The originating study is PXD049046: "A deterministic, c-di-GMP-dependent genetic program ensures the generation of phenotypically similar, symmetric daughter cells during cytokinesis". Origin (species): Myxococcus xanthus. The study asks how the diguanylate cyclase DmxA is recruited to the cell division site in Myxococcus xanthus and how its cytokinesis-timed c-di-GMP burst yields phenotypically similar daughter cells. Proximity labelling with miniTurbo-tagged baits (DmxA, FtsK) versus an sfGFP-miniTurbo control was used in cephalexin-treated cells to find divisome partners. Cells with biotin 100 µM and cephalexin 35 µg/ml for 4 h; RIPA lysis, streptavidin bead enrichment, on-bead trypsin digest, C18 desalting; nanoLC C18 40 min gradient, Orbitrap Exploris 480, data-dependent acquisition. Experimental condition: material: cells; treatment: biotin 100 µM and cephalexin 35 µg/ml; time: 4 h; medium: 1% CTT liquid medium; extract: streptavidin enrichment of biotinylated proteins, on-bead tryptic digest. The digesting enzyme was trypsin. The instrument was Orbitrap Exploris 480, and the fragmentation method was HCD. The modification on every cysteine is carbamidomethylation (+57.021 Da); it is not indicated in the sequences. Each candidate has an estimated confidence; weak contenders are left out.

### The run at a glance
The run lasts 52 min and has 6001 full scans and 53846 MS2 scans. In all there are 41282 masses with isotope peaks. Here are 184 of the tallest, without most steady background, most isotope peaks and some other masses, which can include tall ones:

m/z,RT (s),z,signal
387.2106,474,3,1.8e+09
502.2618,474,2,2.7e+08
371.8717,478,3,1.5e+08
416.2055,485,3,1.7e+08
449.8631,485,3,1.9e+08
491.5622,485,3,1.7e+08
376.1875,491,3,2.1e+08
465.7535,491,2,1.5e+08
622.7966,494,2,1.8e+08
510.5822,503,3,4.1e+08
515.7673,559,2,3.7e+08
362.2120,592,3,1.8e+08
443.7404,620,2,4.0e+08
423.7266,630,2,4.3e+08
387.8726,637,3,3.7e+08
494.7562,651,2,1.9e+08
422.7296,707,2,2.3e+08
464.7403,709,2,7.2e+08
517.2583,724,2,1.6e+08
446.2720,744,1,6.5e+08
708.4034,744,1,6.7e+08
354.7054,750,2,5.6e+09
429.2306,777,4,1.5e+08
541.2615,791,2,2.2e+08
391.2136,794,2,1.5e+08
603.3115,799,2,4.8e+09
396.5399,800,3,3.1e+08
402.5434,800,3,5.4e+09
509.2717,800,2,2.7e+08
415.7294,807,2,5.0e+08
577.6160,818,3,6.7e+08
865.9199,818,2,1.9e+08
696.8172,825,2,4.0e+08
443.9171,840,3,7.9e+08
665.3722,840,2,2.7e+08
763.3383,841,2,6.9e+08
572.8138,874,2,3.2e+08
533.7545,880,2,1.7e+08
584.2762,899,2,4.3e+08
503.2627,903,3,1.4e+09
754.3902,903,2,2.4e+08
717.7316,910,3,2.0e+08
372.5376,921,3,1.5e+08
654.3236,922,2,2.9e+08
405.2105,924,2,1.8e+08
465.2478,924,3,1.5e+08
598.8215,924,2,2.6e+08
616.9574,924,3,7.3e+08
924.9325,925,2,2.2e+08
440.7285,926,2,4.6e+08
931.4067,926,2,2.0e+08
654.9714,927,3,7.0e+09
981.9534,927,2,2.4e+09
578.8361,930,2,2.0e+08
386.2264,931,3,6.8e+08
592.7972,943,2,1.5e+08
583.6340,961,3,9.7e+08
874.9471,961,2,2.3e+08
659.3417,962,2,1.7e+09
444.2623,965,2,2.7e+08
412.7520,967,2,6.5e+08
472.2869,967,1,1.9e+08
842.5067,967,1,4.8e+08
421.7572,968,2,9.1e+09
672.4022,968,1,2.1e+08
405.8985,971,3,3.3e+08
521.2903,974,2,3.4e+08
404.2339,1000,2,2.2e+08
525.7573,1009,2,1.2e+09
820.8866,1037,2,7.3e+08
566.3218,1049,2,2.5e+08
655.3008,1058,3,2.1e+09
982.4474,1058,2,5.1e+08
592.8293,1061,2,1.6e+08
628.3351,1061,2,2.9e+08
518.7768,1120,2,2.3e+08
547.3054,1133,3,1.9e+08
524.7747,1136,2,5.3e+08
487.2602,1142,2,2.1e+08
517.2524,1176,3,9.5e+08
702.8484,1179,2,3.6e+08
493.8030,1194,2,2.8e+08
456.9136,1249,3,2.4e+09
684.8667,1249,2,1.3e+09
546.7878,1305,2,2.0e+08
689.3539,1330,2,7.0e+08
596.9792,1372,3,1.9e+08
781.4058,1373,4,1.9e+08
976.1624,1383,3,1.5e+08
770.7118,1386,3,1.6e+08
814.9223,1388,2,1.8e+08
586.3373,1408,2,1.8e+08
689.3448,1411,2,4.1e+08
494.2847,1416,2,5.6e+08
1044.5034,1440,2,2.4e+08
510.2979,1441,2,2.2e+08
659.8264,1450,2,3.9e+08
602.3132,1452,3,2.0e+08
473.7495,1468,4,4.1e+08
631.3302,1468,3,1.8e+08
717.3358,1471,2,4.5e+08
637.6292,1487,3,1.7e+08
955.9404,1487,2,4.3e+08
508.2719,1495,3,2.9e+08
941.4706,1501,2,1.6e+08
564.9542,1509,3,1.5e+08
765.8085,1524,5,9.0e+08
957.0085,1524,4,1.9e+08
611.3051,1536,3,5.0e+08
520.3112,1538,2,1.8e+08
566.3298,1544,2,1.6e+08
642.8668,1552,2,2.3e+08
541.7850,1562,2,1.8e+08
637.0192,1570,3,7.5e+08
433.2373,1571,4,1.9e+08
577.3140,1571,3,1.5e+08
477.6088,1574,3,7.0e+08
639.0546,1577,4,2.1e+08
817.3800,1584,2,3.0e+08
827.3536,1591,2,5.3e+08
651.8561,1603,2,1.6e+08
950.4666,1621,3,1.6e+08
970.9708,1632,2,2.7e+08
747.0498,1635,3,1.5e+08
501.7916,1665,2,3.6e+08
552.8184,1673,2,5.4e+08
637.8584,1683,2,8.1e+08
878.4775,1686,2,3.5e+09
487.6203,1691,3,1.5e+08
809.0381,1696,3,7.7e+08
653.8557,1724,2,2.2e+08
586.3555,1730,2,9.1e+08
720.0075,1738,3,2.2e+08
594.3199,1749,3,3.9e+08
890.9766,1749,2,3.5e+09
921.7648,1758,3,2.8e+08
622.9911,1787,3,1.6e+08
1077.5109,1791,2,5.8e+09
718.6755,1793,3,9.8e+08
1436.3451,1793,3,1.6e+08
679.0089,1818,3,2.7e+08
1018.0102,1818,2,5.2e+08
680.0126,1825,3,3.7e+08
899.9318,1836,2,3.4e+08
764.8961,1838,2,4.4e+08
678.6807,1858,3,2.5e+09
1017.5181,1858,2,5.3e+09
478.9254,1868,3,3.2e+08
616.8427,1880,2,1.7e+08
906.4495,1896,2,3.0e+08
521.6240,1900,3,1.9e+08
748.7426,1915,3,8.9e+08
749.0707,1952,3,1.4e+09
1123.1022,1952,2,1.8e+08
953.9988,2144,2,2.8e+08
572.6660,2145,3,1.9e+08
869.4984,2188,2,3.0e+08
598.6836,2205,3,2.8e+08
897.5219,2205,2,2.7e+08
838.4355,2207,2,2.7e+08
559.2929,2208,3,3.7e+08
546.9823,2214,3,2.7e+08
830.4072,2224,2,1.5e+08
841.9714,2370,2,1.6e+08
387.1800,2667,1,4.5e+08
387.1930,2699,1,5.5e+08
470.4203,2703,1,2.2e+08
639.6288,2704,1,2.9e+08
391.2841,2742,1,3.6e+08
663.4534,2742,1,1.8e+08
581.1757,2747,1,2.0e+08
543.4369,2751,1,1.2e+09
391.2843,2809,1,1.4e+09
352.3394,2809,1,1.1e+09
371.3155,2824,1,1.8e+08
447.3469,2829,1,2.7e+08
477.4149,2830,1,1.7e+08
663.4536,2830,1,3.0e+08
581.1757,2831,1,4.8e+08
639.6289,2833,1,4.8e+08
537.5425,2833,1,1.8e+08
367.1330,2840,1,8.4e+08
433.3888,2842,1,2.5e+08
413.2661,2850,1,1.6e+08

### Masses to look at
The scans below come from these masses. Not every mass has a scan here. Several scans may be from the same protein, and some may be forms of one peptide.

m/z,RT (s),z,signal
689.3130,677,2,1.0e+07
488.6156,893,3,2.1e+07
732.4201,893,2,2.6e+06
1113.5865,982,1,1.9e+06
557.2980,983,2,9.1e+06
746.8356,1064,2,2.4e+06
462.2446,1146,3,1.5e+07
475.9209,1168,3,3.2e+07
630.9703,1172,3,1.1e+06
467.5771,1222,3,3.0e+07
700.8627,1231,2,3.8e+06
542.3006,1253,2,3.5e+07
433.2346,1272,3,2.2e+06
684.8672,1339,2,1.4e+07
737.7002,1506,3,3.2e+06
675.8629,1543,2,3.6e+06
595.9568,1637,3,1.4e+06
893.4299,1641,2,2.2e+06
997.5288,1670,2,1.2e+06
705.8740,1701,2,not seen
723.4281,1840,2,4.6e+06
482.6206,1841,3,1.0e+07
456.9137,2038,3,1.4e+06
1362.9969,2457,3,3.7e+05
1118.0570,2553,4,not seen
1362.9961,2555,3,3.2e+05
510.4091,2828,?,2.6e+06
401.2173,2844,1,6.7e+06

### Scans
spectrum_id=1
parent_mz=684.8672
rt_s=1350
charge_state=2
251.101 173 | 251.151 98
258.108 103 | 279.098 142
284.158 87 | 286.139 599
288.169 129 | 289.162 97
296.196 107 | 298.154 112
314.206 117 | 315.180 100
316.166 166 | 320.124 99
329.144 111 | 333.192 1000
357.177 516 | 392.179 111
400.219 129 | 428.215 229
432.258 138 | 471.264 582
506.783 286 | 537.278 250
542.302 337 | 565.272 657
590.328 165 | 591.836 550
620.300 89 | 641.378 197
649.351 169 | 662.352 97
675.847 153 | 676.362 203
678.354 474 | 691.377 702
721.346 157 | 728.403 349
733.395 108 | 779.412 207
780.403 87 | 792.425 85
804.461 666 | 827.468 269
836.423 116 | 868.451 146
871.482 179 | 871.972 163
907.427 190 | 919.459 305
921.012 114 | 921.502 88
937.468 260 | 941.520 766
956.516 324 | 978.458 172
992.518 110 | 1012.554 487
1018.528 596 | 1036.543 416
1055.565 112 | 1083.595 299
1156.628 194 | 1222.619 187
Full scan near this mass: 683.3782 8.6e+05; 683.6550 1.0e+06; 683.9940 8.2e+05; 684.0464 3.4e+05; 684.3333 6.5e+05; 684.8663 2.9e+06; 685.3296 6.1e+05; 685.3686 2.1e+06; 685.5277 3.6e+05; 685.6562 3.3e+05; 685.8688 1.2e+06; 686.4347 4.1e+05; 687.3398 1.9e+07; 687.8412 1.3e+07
Top candidate: ADVAAHITGTVWK
How sure: 0.99
Source protein: Acetyl-CoA carboxylase biotin carboxyl carrier protein subunit (BHS09_27985, Q1A7N3)
Fragment assignments:
y2	333.192
y3	432.258
y5	590.328
y6	691.377
y7	804.461
y8	941.520
y8++	471.264
y9	1012.554
y9++	506.783
y10	1083.595
y10++	542.302
y11++	591.836
y12++	649.351
b3	286.139
b4	357.177
b5	428.215
b6	565.272
b7	678.354
b8	779.412
b9	836.423
b10	937.468
b11	1036.543
b12	1222.619
y2-H2O	315.180
y2-NH3	316.166
b10-H2O	919.459
b11-H2O	1018.528
a5	400.219
a6	537.278
p-NH3++	676.362
internal-HI	251.151

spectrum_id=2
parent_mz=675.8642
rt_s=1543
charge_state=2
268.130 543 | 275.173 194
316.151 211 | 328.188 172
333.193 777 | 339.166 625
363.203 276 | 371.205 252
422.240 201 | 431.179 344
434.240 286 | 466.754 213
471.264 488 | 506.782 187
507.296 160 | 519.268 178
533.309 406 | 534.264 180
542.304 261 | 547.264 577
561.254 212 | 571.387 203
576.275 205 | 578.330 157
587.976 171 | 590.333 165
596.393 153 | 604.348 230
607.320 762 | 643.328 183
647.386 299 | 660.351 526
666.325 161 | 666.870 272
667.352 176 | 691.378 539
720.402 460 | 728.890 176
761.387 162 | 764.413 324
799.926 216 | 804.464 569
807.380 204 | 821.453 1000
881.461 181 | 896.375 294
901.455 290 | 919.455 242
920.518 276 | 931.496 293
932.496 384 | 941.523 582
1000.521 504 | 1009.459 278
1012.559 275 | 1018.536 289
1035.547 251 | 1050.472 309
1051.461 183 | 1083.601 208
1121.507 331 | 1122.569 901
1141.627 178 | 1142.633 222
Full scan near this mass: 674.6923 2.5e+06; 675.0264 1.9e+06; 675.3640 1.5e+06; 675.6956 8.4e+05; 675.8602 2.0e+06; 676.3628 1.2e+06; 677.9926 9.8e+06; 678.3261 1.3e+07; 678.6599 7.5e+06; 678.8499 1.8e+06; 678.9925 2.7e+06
Relative to scan 1, this peptide measures about 18.01 Da lighter. Shared peaks include scan 1's y6, y7, y8, y8++, y9, y9++, y10 and y10++. Shifted by that mass: scan 1's b3 to 268.130, b4 to 339.166, b6 to 547.264, b7 to 660.351, b10 to 919.455.
Top candidate: AD(-h2o)VAAHITGTVWK
How sure: 0.85
Source protein: Acetyl-CoA carboxylase biotin carboxyl carrier protein subunit (BHS09_27985, Q1A7N3)
Fragment assignments:
y2	333.193
y4	533.309
y5	590.333
y6	691.378
y7	804.464
y8	941.523
y8++	471.264
y9	1012.559
y9++	506.782
y10	1083.601
y10++	542.304
b3	268.130
b4	339.166
b6	547.264
b7	660.351
b8	761.387
b10	919.455
b11	1018.536
b10-H2O	901.455
b11-H2O	1000.521
a6	519.268
p-NH3++	667.352

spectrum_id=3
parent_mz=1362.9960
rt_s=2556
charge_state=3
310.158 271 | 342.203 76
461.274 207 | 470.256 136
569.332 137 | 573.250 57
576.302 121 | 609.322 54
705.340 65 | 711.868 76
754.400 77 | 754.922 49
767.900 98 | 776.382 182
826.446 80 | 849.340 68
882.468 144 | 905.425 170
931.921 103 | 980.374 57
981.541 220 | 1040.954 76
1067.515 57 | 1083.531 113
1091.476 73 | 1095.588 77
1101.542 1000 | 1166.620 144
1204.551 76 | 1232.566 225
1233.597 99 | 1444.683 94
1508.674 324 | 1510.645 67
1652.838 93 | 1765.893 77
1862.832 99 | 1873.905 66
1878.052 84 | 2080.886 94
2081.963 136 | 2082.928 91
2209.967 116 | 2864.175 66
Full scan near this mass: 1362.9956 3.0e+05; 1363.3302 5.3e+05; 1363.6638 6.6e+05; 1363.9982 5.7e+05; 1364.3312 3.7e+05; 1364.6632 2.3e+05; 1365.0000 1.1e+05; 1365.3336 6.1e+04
Top candidate: IEVQVGQQVNAGDTLVILESMK(bio)M(ox)EMPVEAEDGGTVK
How sure: 0.80
Other candidates: IEVQVGQQVNAGDTLVILESMK(bio)MEM(ox)PVEAEDGGTVK, probability 0.05
Source protein: Acetyl-CoA carboxylase biotin carboxyl carrier protein subunit (BHS09_27985, Q1A7N3)
Fragment assignments (best match):
y5	461.274
y6	576.302
y7	705.340
y8	776.382
y9	905.425
y11	1101.542
y12	1232.566
y14	1508.674
y15	1862.832
y15++	931.921
y17	2080.886
y17++	1040.954
y18	2209.967
b3	342.203
b4	470.256
b5	569.332
b7	754.400
b8	882.468
b9	981.541
b10	1095.588
b11	1166.620
b18	1878.052
y11-H2O	1083.531
b6-NH3	609.322
internal-SMK(bio)	573.250

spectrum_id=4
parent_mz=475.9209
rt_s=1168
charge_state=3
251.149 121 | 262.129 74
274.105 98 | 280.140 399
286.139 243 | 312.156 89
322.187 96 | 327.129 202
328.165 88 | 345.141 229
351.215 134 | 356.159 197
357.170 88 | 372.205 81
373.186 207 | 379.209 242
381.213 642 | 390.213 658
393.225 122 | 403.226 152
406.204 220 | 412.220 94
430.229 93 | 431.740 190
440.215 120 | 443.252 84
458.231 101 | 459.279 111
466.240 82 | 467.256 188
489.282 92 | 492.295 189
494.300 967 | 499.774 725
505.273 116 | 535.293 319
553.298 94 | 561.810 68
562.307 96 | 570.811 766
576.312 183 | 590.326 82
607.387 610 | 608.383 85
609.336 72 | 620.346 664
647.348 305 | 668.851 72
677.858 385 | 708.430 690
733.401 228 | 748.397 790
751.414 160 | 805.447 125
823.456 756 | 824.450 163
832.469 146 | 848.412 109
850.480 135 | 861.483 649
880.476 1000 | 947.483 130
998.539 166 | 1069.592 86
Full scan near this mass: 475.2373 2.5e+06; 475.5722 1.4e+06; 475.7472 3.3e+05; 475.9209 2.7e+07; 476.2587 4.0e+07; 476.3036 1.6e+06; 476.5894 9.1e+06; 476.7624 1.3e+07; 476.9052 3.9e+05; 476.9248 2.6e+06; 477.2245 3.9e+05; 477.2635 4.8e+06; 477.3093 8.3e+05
Top candidate: unassigned

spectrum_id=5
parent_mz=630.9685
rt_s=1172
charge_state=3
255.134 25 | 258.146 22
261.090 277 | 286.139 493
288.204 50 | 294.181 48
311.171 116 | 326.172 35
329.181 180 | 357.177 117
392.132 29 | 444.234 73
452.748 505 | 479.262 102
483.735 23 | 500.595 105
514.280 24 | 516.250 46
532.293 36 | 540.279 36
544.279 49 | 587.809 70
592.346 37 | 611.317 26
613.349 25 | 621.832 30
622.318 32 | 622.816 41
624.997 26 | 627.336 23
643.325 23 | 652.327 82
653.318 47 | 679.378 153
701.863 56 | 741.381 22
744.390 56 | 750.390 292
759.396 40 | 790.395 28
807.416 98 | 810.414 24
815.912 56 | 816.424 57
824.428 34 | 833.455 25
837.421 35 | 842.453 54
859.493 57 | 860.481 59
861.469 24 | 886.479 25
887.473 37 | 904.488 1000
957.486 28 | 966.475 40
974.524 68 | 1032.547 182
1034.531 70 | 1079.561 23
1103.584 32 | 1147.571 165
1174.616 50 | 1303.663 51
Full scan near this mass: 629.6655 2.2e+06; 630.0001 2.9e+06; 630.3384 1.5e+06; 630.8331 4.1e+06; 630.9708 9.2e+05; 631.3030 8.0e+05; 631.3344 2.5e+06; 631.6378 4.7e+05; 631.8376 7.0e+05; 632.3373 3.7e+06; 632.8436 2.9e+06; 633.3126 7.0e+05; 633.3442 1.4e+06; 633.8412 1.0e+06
Top candidate: MEMPVEAEDGGTVKEIR
How sure: 0.99
Source protein: Acetyl-CoA carboxylase biotin carboxyl carrier protein subunit (BHS09_27985, Q1A7N3)
Fragment assignments:
y2	288.204
y8	859.493
y9	974.524
y10	1103.584
y11	1174.616
y11++	587.809
y12	1303.663
y12++	652.327
y13++	701.863
y14++	750.390
y14+++	500.595
y15++	815.912
y15+++	544.279
b2	261.090
b3	392.132
y9-NH3++	479.262
y12-H2O++	643.325
y14-H2O++	741.381
internal-GTV	258.146
internal-PVE	326.172

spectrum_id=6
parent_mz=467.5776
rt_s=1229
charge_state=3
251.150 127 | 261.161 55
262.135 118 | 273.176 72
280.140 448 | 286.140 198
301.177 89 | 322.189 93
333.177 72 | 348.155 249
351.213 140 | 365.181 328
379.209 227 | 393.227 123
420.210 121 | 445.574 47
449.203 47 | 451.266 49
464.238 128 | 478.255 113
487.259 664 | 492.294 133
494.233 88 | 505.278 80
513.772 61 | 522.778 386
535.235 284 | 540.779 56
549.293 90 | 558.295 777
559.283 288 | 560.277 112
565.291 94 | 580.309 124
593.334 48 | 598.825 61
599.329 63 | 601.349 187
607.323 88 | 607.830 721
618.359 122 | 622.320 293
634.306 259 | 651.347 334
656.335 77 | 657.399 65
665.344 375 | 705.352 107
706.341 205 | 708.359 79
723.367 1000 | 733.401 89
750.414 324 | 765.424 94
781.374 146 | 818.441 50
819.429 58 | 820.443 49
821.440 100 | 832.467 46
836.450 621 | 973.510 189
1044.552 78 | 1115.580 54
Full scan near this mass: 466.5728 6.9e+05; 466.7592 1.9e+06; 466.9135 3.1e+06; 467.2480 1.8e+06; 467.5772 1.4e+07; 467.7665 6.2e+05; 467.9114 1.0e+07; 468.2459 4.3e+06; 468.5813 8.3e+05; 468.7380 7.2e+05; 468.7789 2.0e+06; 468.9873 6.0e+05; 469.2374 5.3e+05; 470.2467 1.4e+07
Compared with scan 1, the neutral mass is about 31.99 Da heavier. The peaks in common include scan 1's b3. Moved by the same mass: that scan's y2 to 365.181, y5 to 622.320, y6 to 723.367, y7 to 836.450, y8 to 973.510.
Top candidate: ADVAAHITGTVW(diox)K
How sure: 0.90
Source protein: Acetyl-CoA carboxylase biotin carboxyl carrier protein subunit (BHS09_27985, Q1A7N3)
Fragment assignments:
y2	365.181
y5	622.320
y6	723.367
y7	836.450
y8	973.510
y8++	487.259
y9	1044.552
y9++	522.778
y10	1115.580
y10++	558.295
y11++	607.830
y12++	665.344
b3	286.140
y2-NH3	348.155
y6-H2O	705.352
y6-NH3	706.341
y7-H2O	818.441
y7-NH3	819.429
y8-H2O++	478.255
y9-H2O++	513.772
y10-H2O++	549.293
y11-H2O++	598.825
y12-H2O++	656.335
internal-HI	251.150
internal-AAH	280.140
internal-AHI	322.189
internal-VAAH	379.209
internal-AAHI	393.227
y11-H2O++ iso1	599.329

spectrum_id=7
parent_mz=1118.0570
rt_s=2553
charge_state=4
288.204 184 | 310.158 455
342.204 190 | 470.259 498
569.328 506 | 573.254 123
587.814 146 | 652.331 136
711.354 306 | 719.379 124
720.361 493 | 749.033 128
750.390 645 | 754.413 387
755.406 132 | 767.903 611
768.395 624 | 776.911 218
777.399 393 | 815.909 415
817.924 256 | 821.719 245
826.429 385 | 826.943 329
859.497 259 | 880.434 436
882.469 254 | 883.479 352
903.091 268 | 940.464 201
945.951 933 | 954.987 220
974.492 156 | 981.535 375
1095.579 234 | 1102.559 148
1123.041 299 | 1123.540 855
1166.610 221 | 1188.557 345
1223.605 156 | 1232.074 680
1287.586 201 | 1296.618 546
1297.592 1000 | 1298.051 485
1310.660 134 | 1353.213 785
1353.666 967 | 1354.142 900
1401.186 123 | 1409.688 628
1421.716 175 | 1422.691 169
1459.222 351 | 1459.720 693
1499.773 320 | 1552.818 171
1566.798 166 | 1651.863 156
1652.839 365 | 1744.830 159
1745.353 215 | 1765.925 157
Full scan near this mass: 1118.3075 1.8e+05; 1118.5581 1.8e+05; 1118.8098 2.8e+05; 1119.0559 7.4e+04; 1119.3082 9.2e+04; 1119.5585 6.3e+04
Against scan 5, the neutral mass is about 2578.32 Da heavier. The peaks in common include scan 5's y2, y8, y11++, y12++, y14++ and y15++.
Top candidate: IEVQVGQQVNAGDTLVILESMK(bio)MEMPVEAEDGGTVKEIR
How sure: 0.90
Source protein: Acetyl-CoA carboxylase biotin carboxyl carrier protein subunit (BHS09_27985, Q1A7N3)
Fragment assignments:
y2	288.204
y8	859.497
y11++	587.814
y12++	652.331
y14	1499.773
y14++	750.390
y15++	815.909
y16++	880.434
y17++	945.951
y18++	1123.041
y18+++	749.033
y19++	1188.557
y20++	1232.074
y20+++	821.719
y21++	1296.618
y23++	1409.688
y24++	1459.222
y30++	1744.830
b3	342.204
b4	470.259
b5	569.328
b7	754.413
b8	882.469
b9	981.535
b10	1095.579
b11	1166.610
b15	1552.818
b16	1651.863
y21-H2O++	1287.586
y23-NH3++	1401.186
b14-H2O	1421.716
b14-NH3	1422.691
internal-SMK(bio)	573.254
y24++ iso1	1459.720

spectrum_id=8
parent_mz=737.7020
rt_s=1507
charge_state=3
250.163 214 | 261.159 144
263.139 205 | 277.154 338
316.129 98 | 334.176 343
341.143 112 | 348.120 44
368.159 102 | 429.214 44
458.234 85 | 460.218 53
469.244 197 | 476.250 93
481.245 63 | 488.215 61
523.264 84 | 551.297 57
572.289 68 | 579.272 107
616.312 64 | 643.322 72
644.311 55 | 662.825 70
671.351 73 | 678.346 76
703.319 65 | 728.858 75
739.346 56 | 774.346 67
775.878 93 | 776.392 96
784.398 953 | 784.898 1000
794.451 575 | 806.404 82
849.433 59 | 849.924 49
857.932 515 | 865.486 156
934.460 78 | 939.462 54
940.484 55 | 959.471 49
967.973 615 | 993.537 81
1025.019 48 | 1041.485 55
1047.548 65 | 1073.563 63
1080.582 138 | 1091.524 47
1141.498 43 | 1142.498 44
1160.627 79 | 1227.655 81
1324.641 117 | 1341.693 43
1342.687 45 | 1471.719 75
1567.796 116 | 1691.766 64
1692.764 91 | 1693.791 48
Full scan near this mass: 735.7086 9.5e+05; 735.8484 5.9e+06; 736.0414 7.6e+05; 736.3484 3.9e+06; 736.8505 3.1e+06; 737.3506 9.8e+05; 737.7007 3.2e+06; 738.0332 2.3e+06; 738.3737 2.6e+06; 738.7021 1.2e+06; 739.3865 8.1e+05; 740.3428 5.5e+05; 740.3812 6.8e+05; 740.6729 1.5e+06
Top candidate: YIGYFPENFSQAPPRAEPK
How sure: 0.99
Source protein: Carboxyl transferase domain protein (MXAN_3759, Q1D5Y2)
Fragment assignments:
y7	794.451
y8	865.486
y9	993.537
y10	1080.582
y11	1227.655
y12	1341.693
y12++	671.351
y14	1567.796
y14++	784.398
y15++	857.932
y16++	939.462
y17++	967.973
b2	277.154
b3	334.176
b5	644.311
y14-NH3++	775.878
y17-NH3++	959.471
a5	616.312
internal-PEN	341.143
internal-GYF	368.159
internal-IGYF	481.245
internal-FPEN	488.215
internal-PPRAE	551.297
y14++ iso1	784.898
y12 iso1	1342.687

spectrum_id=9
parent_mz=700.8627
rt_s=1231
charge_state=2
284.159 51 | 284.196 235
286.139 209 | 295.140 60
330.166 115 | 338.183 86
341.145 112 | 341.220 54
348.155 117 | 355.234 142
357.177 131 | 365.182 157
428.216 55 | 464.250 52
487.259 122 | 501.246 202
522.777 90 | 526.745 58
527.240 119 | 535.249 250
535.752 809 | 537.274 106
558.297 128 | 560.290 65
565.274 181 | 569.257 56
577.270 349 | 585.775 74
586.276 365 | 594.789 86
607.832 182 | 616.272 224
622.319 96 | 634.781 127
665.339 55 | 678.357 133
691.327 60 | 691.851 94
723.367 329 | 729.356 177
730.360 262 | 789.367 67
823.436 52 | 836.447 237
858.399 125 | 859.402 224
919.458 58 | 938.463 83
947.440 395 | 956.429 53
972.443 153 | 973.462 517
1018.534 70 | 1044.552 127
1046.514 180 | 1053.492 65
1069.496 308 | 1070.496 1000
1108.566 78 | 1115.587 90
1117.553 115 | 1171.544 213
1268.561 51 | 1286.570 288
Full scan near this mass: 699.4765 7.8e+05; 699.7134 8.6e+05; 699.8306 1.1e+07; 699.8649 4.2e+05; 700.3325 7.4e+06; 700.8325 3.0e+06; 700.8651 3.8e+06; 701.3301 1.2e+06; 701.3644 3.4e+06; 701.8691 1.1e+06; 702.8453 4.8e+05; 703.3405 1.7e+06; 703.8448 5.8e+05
Same neutral mass as scan 6, at another charge and at about the same time. Shared peaks include that scan's y7, y8++, y9, y9++, y10, y10++, y11++ and y12++.
Top candidate: ADVAAHITGTVW(diox)K
How sure: 0.90
Source protein: Acetyl-CoA carboxylase biotin carboxyl carrier protein subunit (BHS09_27985, Q1A7N3)
Fragment assignments:
y2	365.182
y3	464.250
y5	622.319
y6	723.367
y7	836.447
y8++	487.259
y9	1044.552
y9++	522.777
y10	1115.587
y10++	558.297
y11++	607.832
y12++	665.339
b3	286.139
b4	357.177
b5	428.216
b6	565.274
b7	678.357
y2-NH3	348.155
b10-H2O	919.458
b11-H2O	1018.534
p-H2O++	691.851

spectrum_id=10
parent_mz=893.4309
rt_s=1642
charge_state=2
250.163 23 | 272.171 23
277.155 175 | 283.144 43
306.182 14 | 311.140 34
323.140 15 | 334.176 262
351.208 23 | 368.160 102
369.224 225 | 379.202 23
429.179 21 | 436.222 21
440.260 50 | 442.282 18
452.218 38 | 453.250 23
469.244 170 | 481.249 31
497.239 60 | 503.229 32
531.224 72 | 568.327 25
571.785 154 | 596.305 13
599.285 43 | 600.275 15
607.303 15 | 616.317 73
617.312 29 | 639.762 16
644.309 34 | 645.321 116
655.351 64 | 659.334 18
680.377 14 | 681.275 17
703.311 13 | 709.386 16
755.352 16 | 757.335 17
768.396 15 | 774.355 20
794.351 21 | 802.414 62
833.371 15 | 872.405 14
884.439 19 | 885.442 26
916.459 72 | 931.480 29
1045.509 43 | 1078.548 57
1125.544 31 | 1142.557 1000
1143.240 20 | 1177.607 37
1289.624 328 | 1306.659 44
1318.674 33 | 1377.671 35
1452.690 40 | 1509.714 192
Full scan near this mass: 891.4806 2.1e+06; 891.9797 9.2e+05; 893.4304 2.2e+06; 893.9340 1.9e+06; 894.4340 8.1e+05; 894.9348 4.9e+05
Relative to scan 8, this peptide measures about 425.24 Da lighter. Shared peaks include scan 8's b2, b3 and b5. Moved by the same mass: scan 8's y7 to 369.224 (y3 here), y8 to 440.260 (y4 here), y10 to 655.351 (y6 here), y11 to 802.414 (y7 here), y12 to 916.459 (y8 here).
Top candidate: YIGYFPENFSQAPPR
How sure: 0.99
Source protein: Carboxyl transferase domain protein (MXAN_3759, Q1D5Y2)
Fragment assignments:
y2	272.171
y3	369.224
y4	440.260
y5	568.327
y6	655.351
y7	802.414
y8	916.459
y9	1045.509
y10	1142.557
y10++	571.785
y11	1289.624
y11++	645.321
y12	1452.690
y13	1509.714
y13++	755.352
b2	277.155
b3	334.176
b4	497.239
b5	644.309
y10-NH3	1125.544
a3	306.182
a4	469.244
a5	616.317
p-H2O++	884.439
internal-YF-CO	283.144
internal-YF	311.140
internal-GYF	368.160

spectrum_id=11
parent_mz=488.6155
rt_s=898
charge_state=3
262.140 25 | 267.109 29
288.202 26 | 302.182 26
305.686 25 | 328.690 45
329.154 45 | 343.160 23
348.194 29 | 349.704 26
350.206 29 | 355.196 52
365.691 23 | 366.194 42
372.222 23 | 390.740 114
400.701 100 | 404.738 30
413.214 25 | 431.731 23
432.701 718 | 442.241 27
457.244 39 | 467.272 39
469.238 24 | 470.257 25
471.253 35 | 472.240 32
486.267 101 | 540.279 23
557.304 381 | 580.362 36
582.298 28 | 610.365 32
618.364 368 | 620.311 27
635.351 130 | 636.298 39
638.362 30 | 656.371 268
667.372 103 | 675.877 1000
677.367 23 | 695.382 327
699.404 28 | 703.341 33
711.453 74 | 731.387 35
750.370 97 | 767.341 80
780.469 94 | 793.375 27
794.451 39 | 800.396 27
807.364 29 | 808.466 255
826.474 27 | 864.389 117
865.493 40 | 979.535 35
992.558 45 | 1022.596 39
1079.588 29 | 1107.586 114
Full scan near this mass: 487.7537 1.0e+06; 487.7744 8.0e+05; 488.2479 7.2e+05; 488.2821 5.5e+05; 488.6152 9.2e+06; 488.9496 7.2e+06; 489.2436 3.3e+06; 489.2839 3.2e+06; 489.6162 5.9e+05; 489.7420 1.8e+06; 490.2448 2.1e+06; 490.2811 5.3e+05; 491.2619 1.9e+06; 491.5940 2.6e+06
Top candidate: IDGRPVGIVANQPK
How sure: 0.99
Source protein: Carboxyl transferase domain protein (MXAN_3759, Q1D5Y2)
Fragment assignments:
y3	372.222
y4	486.267
y5	557.304
y6	656.371
y6++	328.690
y8	826.474
y10	1022.596
y12++	618.364
y13++	675.877
b4	442.241
b6	638.362
b7	695.382
b7++	348.194
b8	808.466
b8++	404.738
y3-NH3	355.196
y4-NH3	469.238
y5-NH3	540.279
b7-H2O	677.367
a6	610.365
a8	780.469
internal-DGR	329.154
internal-VANQ	413.214

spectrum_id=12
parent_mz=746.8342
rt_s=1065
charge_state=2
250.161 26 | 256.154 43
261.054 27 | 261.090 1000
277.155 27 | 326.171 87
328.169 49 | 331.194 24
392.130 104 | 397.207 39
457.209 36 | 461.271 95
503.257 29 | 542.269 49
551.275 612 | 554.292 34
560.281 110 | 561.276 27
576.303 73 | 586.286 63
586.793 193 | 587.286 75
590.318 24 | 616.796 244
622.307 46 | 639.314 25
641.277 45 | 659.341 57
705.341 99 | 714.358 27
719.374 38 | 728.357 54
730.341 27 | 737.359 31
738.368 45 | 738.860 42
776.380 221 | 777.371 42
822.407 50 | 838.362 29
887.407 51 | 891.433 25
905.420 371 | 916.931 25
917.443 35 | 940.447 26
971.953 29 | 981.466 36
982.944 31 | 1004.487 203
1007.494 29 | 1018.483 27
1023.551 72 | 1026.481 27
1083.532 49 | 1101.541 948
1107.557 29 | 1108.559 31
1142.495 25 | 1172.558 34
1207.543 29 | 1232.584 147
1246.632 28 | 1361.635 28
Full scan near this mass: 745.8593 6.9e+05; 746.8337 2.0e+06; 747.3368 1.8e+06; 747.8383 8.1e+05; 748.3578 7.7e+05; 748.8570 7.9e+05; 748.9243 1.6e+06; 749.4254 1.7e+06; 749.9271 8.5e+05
Relative to scan 5, the neutral mass is about 398.23 Da lighter. Recurring here: that scan's b2 and b3. Shifted by that mass: scan 5's y8 to 461.271 (y5 here), y9 to 576.303 (y6 here), y10 to 705.341 (y7 here), y11 to 776.380 (y8 here), y12 to 905.420 (y9 here).
Top candidate: MEMPVEAEDGGTVK
How sure: 0.99
Source protein: Acetyl-CoA carboxylase biotin carboxyl carrier protein subunit (BHS09_27985, Q1A7N3)
Fragment assignments:
y5	461.271
y6	576.303
y7	705.341
y8	776.380
y9	905.420
y10	1004.487
y11	1101.541
y11++	551.275
y12	1232.584
y12++	616.796
y13	1361.635
b2	261.090
b3	392.130
y9-H2O	887.407
y11-H2O	1083.532
y11-H2O++	542.269
internal-PVE	326.171
internal-MPV	328.169
internal-PVEA	397.207
internal-EMPV	457.209
internal-PVEAED	641.277

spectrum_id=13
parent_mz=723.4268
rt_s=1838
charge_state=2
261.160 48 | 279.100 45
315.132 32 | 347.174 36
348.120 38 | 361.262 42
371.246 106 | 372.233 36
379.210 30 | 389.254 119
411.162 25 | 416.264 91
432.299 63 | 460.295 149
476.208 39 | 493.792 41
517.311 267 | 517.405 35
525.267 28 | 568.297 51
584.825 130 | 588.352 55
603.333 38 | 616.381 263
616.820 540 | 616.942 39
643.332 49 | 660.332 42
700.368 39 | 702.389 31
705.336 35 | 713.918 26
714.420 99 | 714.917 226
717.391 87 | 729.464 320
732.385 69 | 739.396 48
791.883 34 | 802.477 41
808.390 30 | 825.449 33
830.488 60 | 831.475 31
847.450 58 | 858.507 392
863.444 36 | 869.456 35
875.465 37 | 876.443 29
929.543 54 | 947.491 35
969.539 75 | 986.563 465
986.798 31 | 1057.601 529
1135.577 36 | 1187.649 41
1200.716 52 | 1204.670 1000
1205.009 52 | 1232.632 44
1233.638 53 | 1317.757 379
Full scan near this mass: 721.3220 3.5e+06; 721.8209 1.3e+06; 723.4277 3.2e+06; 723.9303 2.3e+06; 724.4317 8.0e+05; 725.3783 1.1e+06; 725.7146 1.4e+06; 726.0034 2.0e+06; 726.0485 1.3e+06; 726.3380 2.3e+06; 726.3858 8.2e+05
Top candidate: KLFAQELVTGLAR
How sure: 0.99
Source protein: Carboxyl transferase domain protein (MXAN_3759, Q1D5Y2)
Fragment assignments:
y4	416.264
y5	517.311
y6	616.381
y7	729.464
y8	858.507
y9	986.563
y9++	493.792
y10	1057.601
y11	1204.670
y12	1317.757
b3	389.254
b4	460.295
b5	588.352
b6	717.391
b7	830.488
b8	929.543
b11	1200.716
y9-NH3	969.539
y11-NH3	1187.649
b3-H2O	371.246
b3-NH3	372.233
b6-NH3	700.368
a3	361.262
a4	432.299
p-H2O++	714.420
p-NH3++	714.917
internal-LF	261.160
internal-FAQ	347.174

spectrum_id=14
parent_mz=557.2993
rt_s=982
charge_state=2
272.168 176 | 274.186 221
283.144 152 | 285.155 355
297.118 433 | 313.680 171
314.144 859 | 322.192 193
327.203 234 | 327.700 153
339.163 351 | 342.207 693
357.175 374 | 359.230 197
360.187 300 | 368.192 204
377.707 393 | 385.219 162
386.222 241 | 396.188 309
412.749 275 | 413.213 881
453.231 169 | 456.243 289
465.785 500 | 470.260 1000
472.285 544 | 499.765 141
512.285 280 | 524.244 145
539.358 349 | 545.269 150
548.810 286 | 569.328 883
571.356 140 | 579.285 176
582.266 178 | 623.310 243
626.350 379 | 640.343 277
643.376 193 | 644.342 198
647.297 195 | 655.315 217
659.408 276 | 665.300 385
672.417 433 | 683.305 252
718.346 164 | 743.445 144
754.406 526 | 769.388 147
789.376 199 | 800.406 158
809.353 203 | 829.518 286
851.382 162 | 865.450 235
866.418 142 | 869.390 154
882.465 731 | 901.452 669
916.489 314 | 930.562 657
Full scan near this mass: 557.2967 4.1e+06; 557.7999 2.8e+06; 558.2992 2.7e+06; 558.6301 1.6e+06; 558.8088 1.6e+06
Against scan 7, this peptide measures about 3355.61 Da lighter. Shared peaks include scan 7's b3, b4, b5, b7 and b8.
Top candidate: IEVQVGQQVN
How sure: 0.99
Source protein: Acetyl-CoA carboxylase biotin carboxyl carrier protein subunit (BHS09_27985, Q1A7N3)
Fragment assignments:
y3	360.187
y5	545.269
y6	644.342
b3	342.207
b4	470.260
b5	569.328
b6	626.350
b7	754.406
b8	882.465
b4-NH3	453.231
b8-NH3	865.450
internal-QVG	285.155
internal-GQQ	314.144
internal-VQV	327.203
internal-EVQ-H2O	339.163
internal-EVQ	357.175
internal-QVGQ	413.213
internal-EVQV	456.243

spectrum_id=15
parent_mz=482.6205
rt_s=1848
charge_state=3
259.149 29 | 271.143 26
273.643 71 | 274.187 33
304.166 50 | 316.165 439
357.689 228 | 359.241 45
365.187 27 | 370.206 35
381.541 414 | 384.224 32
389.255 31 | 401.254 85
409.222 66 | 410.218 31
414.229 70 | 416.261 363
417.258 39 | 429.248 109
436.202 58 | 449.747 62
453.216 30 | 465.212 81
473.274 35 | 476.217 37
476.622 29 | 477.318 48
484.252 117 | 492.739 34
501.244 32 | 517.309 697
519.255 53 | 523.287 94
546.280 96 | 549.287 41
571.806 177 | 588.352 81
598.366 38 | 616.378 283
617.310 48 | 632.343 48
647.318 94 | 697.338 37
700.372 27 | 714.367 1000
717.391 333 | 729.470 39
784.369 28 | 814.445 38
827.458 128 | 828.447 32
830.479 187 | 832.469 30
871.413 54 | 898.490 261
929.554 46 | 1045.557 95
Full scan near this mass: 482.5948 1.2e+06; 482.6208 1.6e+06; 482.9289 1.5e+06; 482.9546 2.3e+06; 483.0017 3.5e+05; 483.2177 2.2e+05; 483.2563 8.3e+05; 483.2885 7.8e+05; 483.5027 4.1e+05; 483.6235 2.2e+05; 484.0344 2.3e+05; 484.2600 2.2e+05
The same neutral mass as scan 13, in a different charge state and at about the same time. Recurring here: scan 13's b5, b6, b7, b8, y4, y5, y6 and y7.
Top candidate: KLFAQELVTGLAR
How sure: 0.99
Source protein: Carboxyl transferase domain protein (MXAN_3759, Q1D5Y2)
Fragment assignments:
y3	359.241
y4	416.261
y5	517.309
y6	616.378
y7	729.470
b3	389.255
b5	588.352
b6	717.391
b7	830.479
b8	929.554
y6-H2O	598.366
b6-NH3	700.372
p-H2O+++	476.622
internal-FAQE	476.217
Likely interfering peptide: FGVPFALPAHSFR, charge 3, m/z 482.59; its peaks: b3 304.166, y3 409.222, y4 546.280, y6 714.367, y7 827.458, y8 898.490, y9 1045.557

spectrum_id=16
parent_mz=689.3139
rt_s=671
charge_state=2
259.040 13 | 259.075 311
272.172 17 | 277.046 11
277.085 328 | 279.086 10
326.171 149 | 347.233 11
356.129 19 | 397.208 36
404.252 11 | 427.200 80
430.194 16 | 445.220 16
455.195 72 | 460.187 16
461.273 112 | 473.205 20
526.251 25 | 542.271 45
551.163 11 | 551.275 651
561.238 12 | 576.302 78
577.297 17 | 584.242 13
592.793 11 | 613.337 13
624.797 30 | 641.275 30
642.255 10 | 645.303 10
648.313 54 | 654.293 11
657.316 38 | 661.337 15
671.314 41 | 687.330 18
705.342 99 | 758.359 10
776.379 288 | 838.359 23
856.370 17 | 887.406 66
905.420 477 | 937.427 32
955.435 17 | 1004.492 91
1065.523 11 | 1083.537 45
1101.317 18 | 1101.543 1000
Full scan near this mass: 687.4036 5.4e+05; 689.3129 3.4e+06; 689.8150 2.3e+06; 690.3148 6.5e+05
Against scan 12, the neutral mass is about 115.04 Da lighter. The peaks in common include that scan's y5, y6, y7, y8, y9, y10, y11 and y11++. Moved by the same mass: scan 12's b3 to 277.085 (b2 here).
Top candidate: EM(ox)PVEAEDGGTVK
How sure: 0.99
Source protein: Acetyl-CoA carboxylase biotin carboxyl carrier protein subunit (BHS09_27985, Q1A7N3)
Fragment assignments:
y3	347.233
y4	404.252
y5	461.273
y6	576.302
y7	705.342
y8	776.379
y9	905.420
y10	1004.492
y11	1101.543
y11++	551.275
y12++	624.797
b2	277.085
b4	473.205
y7-H2O	687.330
y8-H2O	758.359
y9-H2O	887.406
y11-H2O	1083.537
y11-H2O++	542.271
y12-CH4SO++	592.793
b2-H2O	259.075
b3-H2O	356.129
b4-H2O	455.195
b5-H2O	584.242
p-CH4SO++	657.316
internal-PVE	326.171
internal-PVEA	397.208
internal-PVEAE	526.251
internal-PVEAED	641.275

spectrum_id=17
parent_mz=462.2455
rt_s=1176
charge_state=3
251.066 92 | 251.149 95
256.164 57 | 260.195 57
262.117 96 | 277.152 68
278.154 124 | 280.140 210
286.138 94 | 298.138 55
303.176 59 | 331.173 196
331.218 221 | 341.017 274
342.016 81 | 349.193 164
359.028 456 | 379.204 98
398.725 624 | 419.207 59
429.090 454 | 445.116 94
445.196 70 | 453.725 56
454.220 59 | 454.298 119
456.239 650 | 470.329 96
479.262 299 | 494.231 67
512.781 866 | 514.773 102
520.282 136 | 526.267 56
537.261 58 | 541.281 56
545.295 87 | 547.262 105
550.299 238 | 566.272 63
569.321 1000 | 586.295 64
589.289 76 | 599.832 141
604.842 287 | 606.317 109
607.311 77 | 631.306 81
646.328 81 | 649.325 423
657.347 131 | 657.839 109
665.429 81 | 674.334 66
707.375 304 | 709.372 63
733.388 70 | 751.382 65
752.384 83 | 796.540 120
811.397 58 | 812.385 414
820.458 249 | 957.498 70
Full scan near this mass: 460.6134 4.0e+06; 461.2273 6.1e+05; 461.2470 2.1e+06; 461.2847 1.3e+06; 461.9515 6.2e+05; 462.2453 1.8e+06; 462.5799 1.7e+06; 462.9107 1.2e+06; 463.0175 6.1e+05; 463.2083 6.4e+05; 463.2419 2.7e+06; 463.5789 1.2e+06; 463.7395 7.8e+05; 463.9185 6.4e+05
Compared with scan 1, the neutral mass is about 15.99 Da heavier. Recurring here: that scan's b3. Moved by the same mass: that scan's y2 to 349.193, y5 to 606.317, y6 to 707.375, y7 to 820.458, y8 to 957.498.
Top candidate: ADVAAHITGTVW(ox)K
How sure: 0.75
Source protein: Acetyl-CoA carboxylase biotin carboxyl carrier protein subunit (BHS09_27985, Q1A7N3), if the peptide is right
Fragment assignments:
y2	349.193
y5	606.317
y6	707.375
y7	820.458
y8	957.498
y8++	479.262
y9++	514.773
y10++	550.299
y11++	599.832
y12++	657.347
b3	286.138
y5-NH3	589.289
b6-H2O	547.262
p-H2O+++	456.239
internal-AAH	280.140

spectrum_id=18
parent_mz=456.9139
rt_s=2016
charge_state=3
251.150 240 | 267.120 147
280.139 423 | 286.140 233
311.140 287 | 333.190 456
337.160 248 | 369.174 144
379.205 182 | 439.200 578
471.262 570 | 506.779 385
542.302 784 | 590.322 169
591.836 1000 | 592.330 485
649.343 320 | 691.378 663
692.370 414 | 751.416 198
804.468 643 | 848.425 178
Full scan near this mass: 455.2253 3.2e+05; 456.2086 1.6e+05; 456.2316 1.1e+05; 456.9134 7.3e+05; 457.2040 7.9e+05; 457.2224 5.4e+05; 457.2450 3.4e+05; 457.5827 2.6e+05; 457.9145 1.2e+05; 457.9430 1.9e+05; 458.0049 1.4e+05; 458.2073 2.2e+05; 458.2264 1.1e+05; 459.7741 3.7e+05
The same neutral mass as scan 1, in a different charge state, but 11 min later. Shared peaks include scan 1's y5, y6, y7, y8++, y9++, y10++, y11++ and y12++.
Top candidate: ADVAAHITGTVWK
How sure: 0.99
Source protein: Acetyl-CoA carboxylase biotin carboxyl carrier protein subunit (BHS09_27985, Q1A7N3)
Fragment assignments:
y2	333.190
y5	590.322
y6	691.378
y7	804.468
y8++	471.262
y9++	506.779
y10++	542.302
y11++	591.836
y12++	649.343
b3	286.140
internal-HI	251.150
internal-AAH	280.139

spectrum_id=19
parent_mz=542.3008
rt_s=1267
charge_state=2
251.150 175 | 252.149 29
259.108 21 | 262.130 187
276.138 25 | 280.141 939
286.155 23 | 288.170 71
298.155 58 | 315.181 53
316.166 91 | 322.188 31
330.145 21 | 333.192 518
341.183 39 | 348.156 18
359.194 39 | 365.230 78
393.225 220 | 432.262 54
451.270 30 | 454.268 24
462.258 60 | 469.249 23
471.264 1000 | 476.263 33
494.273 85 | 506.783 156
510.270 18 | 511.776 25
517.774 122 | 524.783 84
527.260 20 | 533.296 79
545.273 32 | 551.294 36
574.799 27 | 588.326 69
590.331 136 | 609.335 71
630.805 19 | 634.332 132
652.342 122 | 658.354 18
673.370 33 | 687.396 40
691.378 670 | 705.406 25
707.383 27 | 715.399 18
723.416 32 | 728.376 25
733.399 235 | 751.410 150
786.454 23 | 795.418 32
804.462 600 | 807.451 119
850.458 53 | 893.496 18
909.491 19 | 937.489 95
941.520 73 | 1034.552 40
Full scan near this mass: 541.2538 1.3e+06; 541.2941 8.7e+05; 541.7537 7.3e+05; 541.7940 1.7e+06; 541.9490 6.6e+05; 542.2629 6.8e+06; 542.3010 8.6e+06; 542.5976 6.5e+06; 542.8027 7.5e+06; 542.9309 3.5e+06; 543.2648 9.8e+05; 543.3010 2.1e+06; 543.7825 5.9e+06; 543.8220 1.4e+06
Compared with scan 1, this peptide measures about 285.13 Da lighter. Shared peaks include scan 1's y2, y3, y5, y6, y7, y8, y8++ and y9++. Moved by the same mass: that scan's b6 to 280.141 (b3 here), b7 to 393.225 (b4 here), b8 to 494.273 (b5 here), b9 to 551.294 (b6 here), b10 to 652.342 (b7 here).
Top candidate: AAHITGTVWK
How sure: 0.99
Source protein: Acetyl-CoA carboxylase biotin carboxyl carrier protein subunit (BHS09_27985, Q1A7N3)
Fragment assignments:
y2	333.192
y3	432.262
y5	590.331
y6	691.378
y7	804.462
y8	941.520
y8++	471.264
y9++	506.783
b3	280.141
b4	393.225
b5	494.273
b6	551.294
b7	652.342
b8	751.410
b9	937.489
b9++	469.249
y2-H2O	315.181
y2-NH3	316.166
y6-H2O	673.370
y7-H2O	786.454
y8-H2O++	462.258
b3-H2O	262.130
b5-H2O	476.263
b7-H2O	634.332
b8-H2O	733.399
a3	252.149
a4	365.230
a8	723.416
a9	909.491
p-H2O++	533.296
internal-HI	251.150
internal-VW	286.155
internal-AHI	322.188
internal-TGTV	359.194

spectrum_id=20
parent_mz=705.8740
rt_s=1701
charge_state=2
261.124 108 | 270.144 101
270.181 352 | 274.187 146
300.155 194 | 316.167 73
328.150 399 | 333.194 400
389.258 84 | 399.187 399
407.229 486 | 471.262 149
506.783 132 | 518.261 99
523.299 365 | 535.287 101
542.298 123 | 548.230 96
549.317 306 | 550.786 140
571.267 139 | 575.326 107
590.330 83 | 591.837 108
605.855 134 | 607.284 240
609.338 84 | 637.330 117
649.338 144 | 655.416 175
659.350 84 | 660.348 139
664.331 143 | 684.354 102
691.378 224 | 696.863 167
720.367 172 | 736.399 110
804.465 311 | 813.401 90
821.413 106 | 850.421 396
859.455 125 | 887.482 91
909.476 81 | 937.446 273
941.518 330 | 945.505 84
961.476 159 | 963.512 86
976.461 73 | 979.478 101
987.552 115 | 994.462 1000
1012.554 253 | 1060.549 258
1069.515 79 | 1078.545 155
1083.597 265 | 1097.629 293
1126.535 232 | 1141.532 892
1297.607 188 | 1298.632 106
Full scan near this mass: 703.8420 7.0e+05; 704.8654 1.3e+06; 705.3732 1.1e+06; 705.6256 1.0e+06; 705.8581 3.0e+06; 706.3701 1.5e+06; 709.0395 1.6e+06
Relative to scan 18, this peptide measures about 42.01 Da heavier. Shared peaks include scan 18's y5, y6, y7, y8++, y9++, y10++, y11++ and y12++. Shifted by that mass: that scan's b3 to 328.150.
Top candidate: (ac)-ADVAAHITGTVWK
How sure: 0.99
Source protein: Acetyl-CoA carboxylase biotin carboxyl carrier protein subunit (BHS09_27985, Q1A7N3)
Fragment assignments:
y2	333.194
y5	590.330
y6	691.378
y7	804.465
y8	941.518
y8++	471.262
y9	1012.554
y9++	506.783
y10	1083.597
y10++	542.298
y11++	591.837
y12++	649.338
b3	328.150
b4	399.187
b6	607.284
b7	720.367
b8	821.413
b10	979.478
b11	1078.545
y2-NH3	316.167
b10-H2O	961.476
b11-H2O	1060.549
a3	300.155
p-H2O++	696.863
Likely interfering peptide: LGVFGSWEQPYK, charge 2, m/z 705.85; its peaks: b3 270.181, y3 407.229, y4 535.287, y5 664.331, y7 937.446, y8 994.462, y9 1141.532

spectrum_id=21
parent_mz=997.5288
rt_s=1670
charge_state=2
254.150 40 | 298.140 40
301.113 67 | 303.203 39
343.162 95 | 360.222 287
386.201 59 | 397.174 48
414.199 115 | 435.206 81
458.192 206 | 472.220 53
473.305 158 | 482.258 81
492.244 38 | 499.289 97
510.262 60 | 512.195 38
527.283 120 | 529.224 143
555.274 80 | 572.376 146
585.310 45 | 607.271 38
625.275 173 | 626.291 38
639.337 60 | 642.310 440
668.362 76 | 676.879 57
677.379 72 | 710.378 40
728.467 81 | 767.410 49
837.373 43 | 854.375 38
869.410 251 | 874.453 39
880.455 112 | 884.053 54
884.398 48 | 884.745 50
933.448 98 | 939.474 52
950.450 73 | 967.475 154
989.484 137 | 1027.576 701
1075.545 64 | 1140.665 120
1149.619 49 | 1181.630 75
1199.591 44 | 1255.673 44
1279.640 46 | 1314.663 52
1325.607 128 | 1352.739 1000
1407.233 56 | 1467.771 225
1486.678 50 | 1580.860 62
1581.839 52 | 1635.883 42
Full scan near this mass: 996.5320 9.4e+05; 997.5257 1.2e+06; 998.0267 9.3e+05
Top candidate: LAN(deam)NLDPDLPSDGVVIGVGK
How sure: 0.75
Other candidates: LANN(deam)LDPDLPSDGVVIGVGK, probability 0.20
Source protein: Carboxyl transferase domain protein (MXAN_3759, Q1D5Y2)
Fragment assignments (best match):
y3	303.203
y4	360.222
y5	473.305
y6	572.376
y8	728.467
y11	1027.576
y12	1140.665
y14	1352.739
y14++	676.879
y15	1467.771
y16	1580.860
b4	414.199
b5	527.283
b6	642.310
b9	967.475
y14-NH3++	668.362
b4-NH3	397.174
b5-NH3	510.262
b9-NH3	950.450
a4	386.201
a5	499.289
a9	939.474
internal-AN(deam)N	301.113
internal-N(deam)NL	343.162
internal-N(deam)NLD	458.192
internal-PSDGVV	555.274
y14++ iso1	677.379

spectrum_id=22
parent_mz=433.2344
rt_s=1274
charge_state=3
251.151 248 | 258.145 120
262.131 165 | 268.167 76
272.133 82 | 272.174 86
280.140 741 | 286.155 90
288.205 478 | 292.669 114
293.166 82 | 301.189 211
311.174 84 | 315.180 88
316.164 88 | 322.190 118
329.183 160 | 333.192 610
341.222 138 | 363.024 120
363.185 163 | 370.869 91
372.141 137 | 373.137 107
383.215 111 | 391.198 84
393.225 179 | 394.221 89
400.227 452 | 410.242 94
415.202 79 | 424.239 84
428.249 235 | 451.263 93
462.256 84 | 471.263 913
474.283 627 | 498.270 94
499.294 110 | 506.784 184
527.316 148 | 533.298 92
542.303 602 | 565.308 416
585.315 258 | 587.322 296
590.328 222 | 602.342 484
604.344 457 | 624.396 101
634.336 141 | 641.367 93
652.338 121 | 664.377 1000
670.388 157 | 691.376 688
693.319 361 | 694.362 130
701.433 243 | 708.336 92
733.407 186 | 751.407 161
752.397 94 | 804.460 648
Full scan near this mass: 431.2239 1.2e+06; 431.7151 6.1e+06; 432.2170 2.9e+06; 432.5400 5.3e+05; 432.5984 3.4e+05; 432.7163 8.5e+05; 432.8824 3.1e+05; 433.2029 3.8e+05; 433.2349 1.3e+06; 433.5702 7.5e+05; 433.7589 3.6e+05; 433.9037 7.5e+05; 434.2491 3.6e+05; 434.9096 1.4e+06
Against scan 1, the neutral mass is about 71.04 Da lighter. Recurring here: that scan's y2, y5, y6, y7, y8++, y9++ and y10++.
Top candidate: DVAAHITGTVWK
How sure: 0.99
Source protein: Acetyl-CoA carboxylase biotin carboxyl carrier protein subunit (BHS09_27985, Q1A7N3)
Fragment assignments:
y2	333.192
y5	590.328
y6	691.376
y7	804.460
y8++	471.263
y9++	506.784
y10++	542.303
y2-H2O	315.180
y2-NH3	316.164
y7-NH3++	394.221
y8-H2O++	462.256
y9-NH3++	498.270
a3	258.145
internal-AAH	280.140
internal-AAHI	393.225

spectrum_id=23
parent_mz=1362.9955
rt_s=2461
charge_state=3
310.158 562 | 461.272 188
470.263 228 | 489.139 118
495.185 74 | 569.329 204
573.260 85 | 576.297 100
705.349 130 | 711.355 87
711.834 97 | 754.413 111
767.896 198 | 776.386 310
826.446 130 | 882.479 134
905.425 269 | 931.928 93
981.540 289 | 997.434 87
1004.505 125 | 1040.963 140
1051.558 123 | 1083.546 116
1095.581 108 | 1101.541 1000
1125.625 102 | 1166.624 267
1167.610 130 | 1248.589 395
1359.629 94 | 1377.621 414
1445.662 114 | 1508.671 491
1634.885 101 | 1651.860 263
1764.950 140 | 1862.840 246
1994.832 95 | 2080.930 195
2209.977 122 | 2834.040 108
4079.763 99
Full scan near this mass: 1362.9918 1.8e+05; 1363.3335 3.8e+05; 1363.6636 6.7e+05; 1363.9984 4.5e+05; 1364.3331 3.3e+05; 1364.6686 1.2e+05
Against scan 7, this peptide measures about 382.23 Da lighter. Shared peaks include that scan's b4, b5, b7, b8, b9, b10, b11 and b16. Shifted by that mass, divided by the ion's charge: that scan's y18++ to 931.928 (y15++ here), y19++ to 997.434 (y16++ here), y20++ to 1040.963 (y17++ here).
Top candidate: IEVQVGQQVNAGDTLVILESMK(bio)MEM(ox)PVEAEDGGTVK
How sure: 0.90
Source protein: Acetyl-CoA carboxylase biotin carboxyl carrier protein subunit (BHS09_27985, Q1A7N3)
Fragment assignments:
y5	461.272
y6	576.297
y7	705.349
y8	776.386
y9	905.425
y10	1004.505
y11	1101.541
y12	1248.589
y13	1377.621
y14	1508.671
y15	1862.840
y15++	931.928
y16++	997.434
y17	2080.930
y17++	1040.963
y18	2209.977
b4	470.263
b5	569.329
b7	754.413
b8	882.479
b9	981.540
b10	1095.581
b11	1166.624
b16	1651.860
b17	1764.950
y11-H2O	1083.546
y13-H2O	1359.629

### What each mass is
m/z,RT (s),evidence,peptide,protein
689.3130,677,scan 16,EM(ox)PVEAEDGGTVK,Acetyl-CoA carboxylase biotin carboxyl carrier protein subunit (Q1A7N3)
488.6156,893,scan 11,IDGRPVGIVANQPK,Carboxyl transferase domain protein (Q1D5Y2)
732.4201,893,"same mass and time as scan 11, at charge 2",IDGRPVGIVANQPK,Carboxyl transferase domain protein (Q1D5Y2)
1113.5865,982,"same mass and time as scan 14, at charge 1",IEVQVGQQVN,Acetyl-CoA carboxylase biotin carboxyl carrier protein subunit (Q1A7N3)
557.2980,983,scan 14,IEVQVGQQVN,Acetyl-CoA carboxylase biotin carboxyl carrier protein subunit (Q1A7N3)
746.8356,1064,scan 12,MEMPVEAEDGGTVK,Acetyl-CoA carboxylase biotin carboxyl carrier protein subunit (Q1A7N3)
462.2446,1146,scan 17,ADVAAHITGTVW(ox)K (uncertain),"Acetyl-CoA carboxylase biotin carboxyl carrier protein subunit (Q1A7N3), if the peptide is right"
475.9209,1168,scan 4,unknown,-
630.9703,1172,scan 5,MEMPVEAEDGGTVKEIR,Acetyl-CoA carboxylase biotin carboxyl carrier protein subunit (Q1A7N3)
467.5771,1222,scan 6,ADVAAHITGTVW(diox)K,Acetyl-CoA carboxylase biotin carboxyl carrier protein subunit (Q1A7N3)
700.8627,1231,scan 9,ADVAAHITGTVW(diox)K,Acetyl-CoA carboxylase biotin carboxyl carrier protein subunit (Q1A7N3)
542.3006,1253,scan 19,AAHITGTVWK,Acetyl-CoA carboxylase biotin carboxyl carrier protein subunit (Q1A7N3)
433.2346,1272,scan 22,DVAAHITGTVWK,Acetyl-CoA carboxylase biotin carboxyl carrier protein subunit (Q1A7N3)
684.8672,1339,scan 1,ADVAAHITGTVWK,Acetyl-CoA carboxylase biotin carboxyl carrier protein subunit (Q1A7N3)
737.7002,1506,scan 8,YIGYFPENFSQAPPRAEPK,Carboxyl transferase domain protein (Q1D5Y2)
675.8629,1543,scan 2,AD(-h2o)VAAHITGTVWK,Acetyl-CoA carboxylase biotin carboxyl carrier protein subunit (Q1A7N3)
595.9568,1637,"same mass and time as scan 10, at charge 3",YIGYFPENFSQAPPR,Carboxyl transferase domain protein (Q1D5Y2)
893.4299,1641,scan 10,YIGYFPENFSQAPPR,Carboxyl transferase domain protein (Q1D5Y2)
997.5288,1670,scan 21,LAN(deam)NLDPDLPSDGVVIGVGK (site uncertain),Carboxyl transferase domain protein (Q1D5Y2)
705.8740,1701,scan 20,(ac)-ADVAAHITGTVWK,Acetyl-CoA carboxylase biotin carboxyl carrier protein subunit (Q1A7N3)
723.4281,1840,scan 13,KLFAQELVTGLAR,Carboxyl transferase domain protein (Q1D5Y2)
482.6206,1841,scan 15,KLFAQELVTGLAR,Carboxyl transferase domain protein (Q1D5Y2)
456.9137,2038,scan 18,ADVAAHITGTVWK,Acetyl-CoA carboxylase biotin carboxyl carrier protein subunit (Q1A7N3)
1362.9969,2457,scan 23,IEVQVGQQVNAGDTLVILESMK(bio)MEM(ox)PVEAEDGGTVK,Acetyl-CoA carboxylase biotin carboxyl carrier protein subunit (Q1A7N3)
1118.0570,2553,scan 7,IEVQVGQQVNAGDTLVILESMK(bio)MEMPVEAEDGGTVKEIR,Acetyl-CoA carboxylase biotin carboxyl carrier protein subunit (Q1A7N3)
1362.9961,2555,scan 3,IEVQVGQQVNAGDTLVILESMK(bio)M(ox)EMPVEAEDGGTVK (site uncertain),Acetyl-CoA carboxylase biotin carboxyl carrier protein subunit (Q1A7N3)
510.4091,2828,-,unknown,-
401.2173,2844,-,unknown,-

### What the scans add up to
- Scans 1, 2, 3, 5, 6, 7, 9, 12, 14, 16, 18, 19, 20, 22 and 23: 9 peptides of Acetyl-CoA carboxylase biotin carboxyl carrier protein subunit (BHS09_27985, Q1A7N3). These scans cover residues 2-53 of its 70 residues. Scan 17 may belong here too.
- Scans 8, 10, 11, 13, 15 and 21: 5 peptides of Carboxyl transferase domain protein (MXAN_3759, Q1D5Y2). These scans cover residues 57-76, 240-258 and 299-325 of its 513 residues.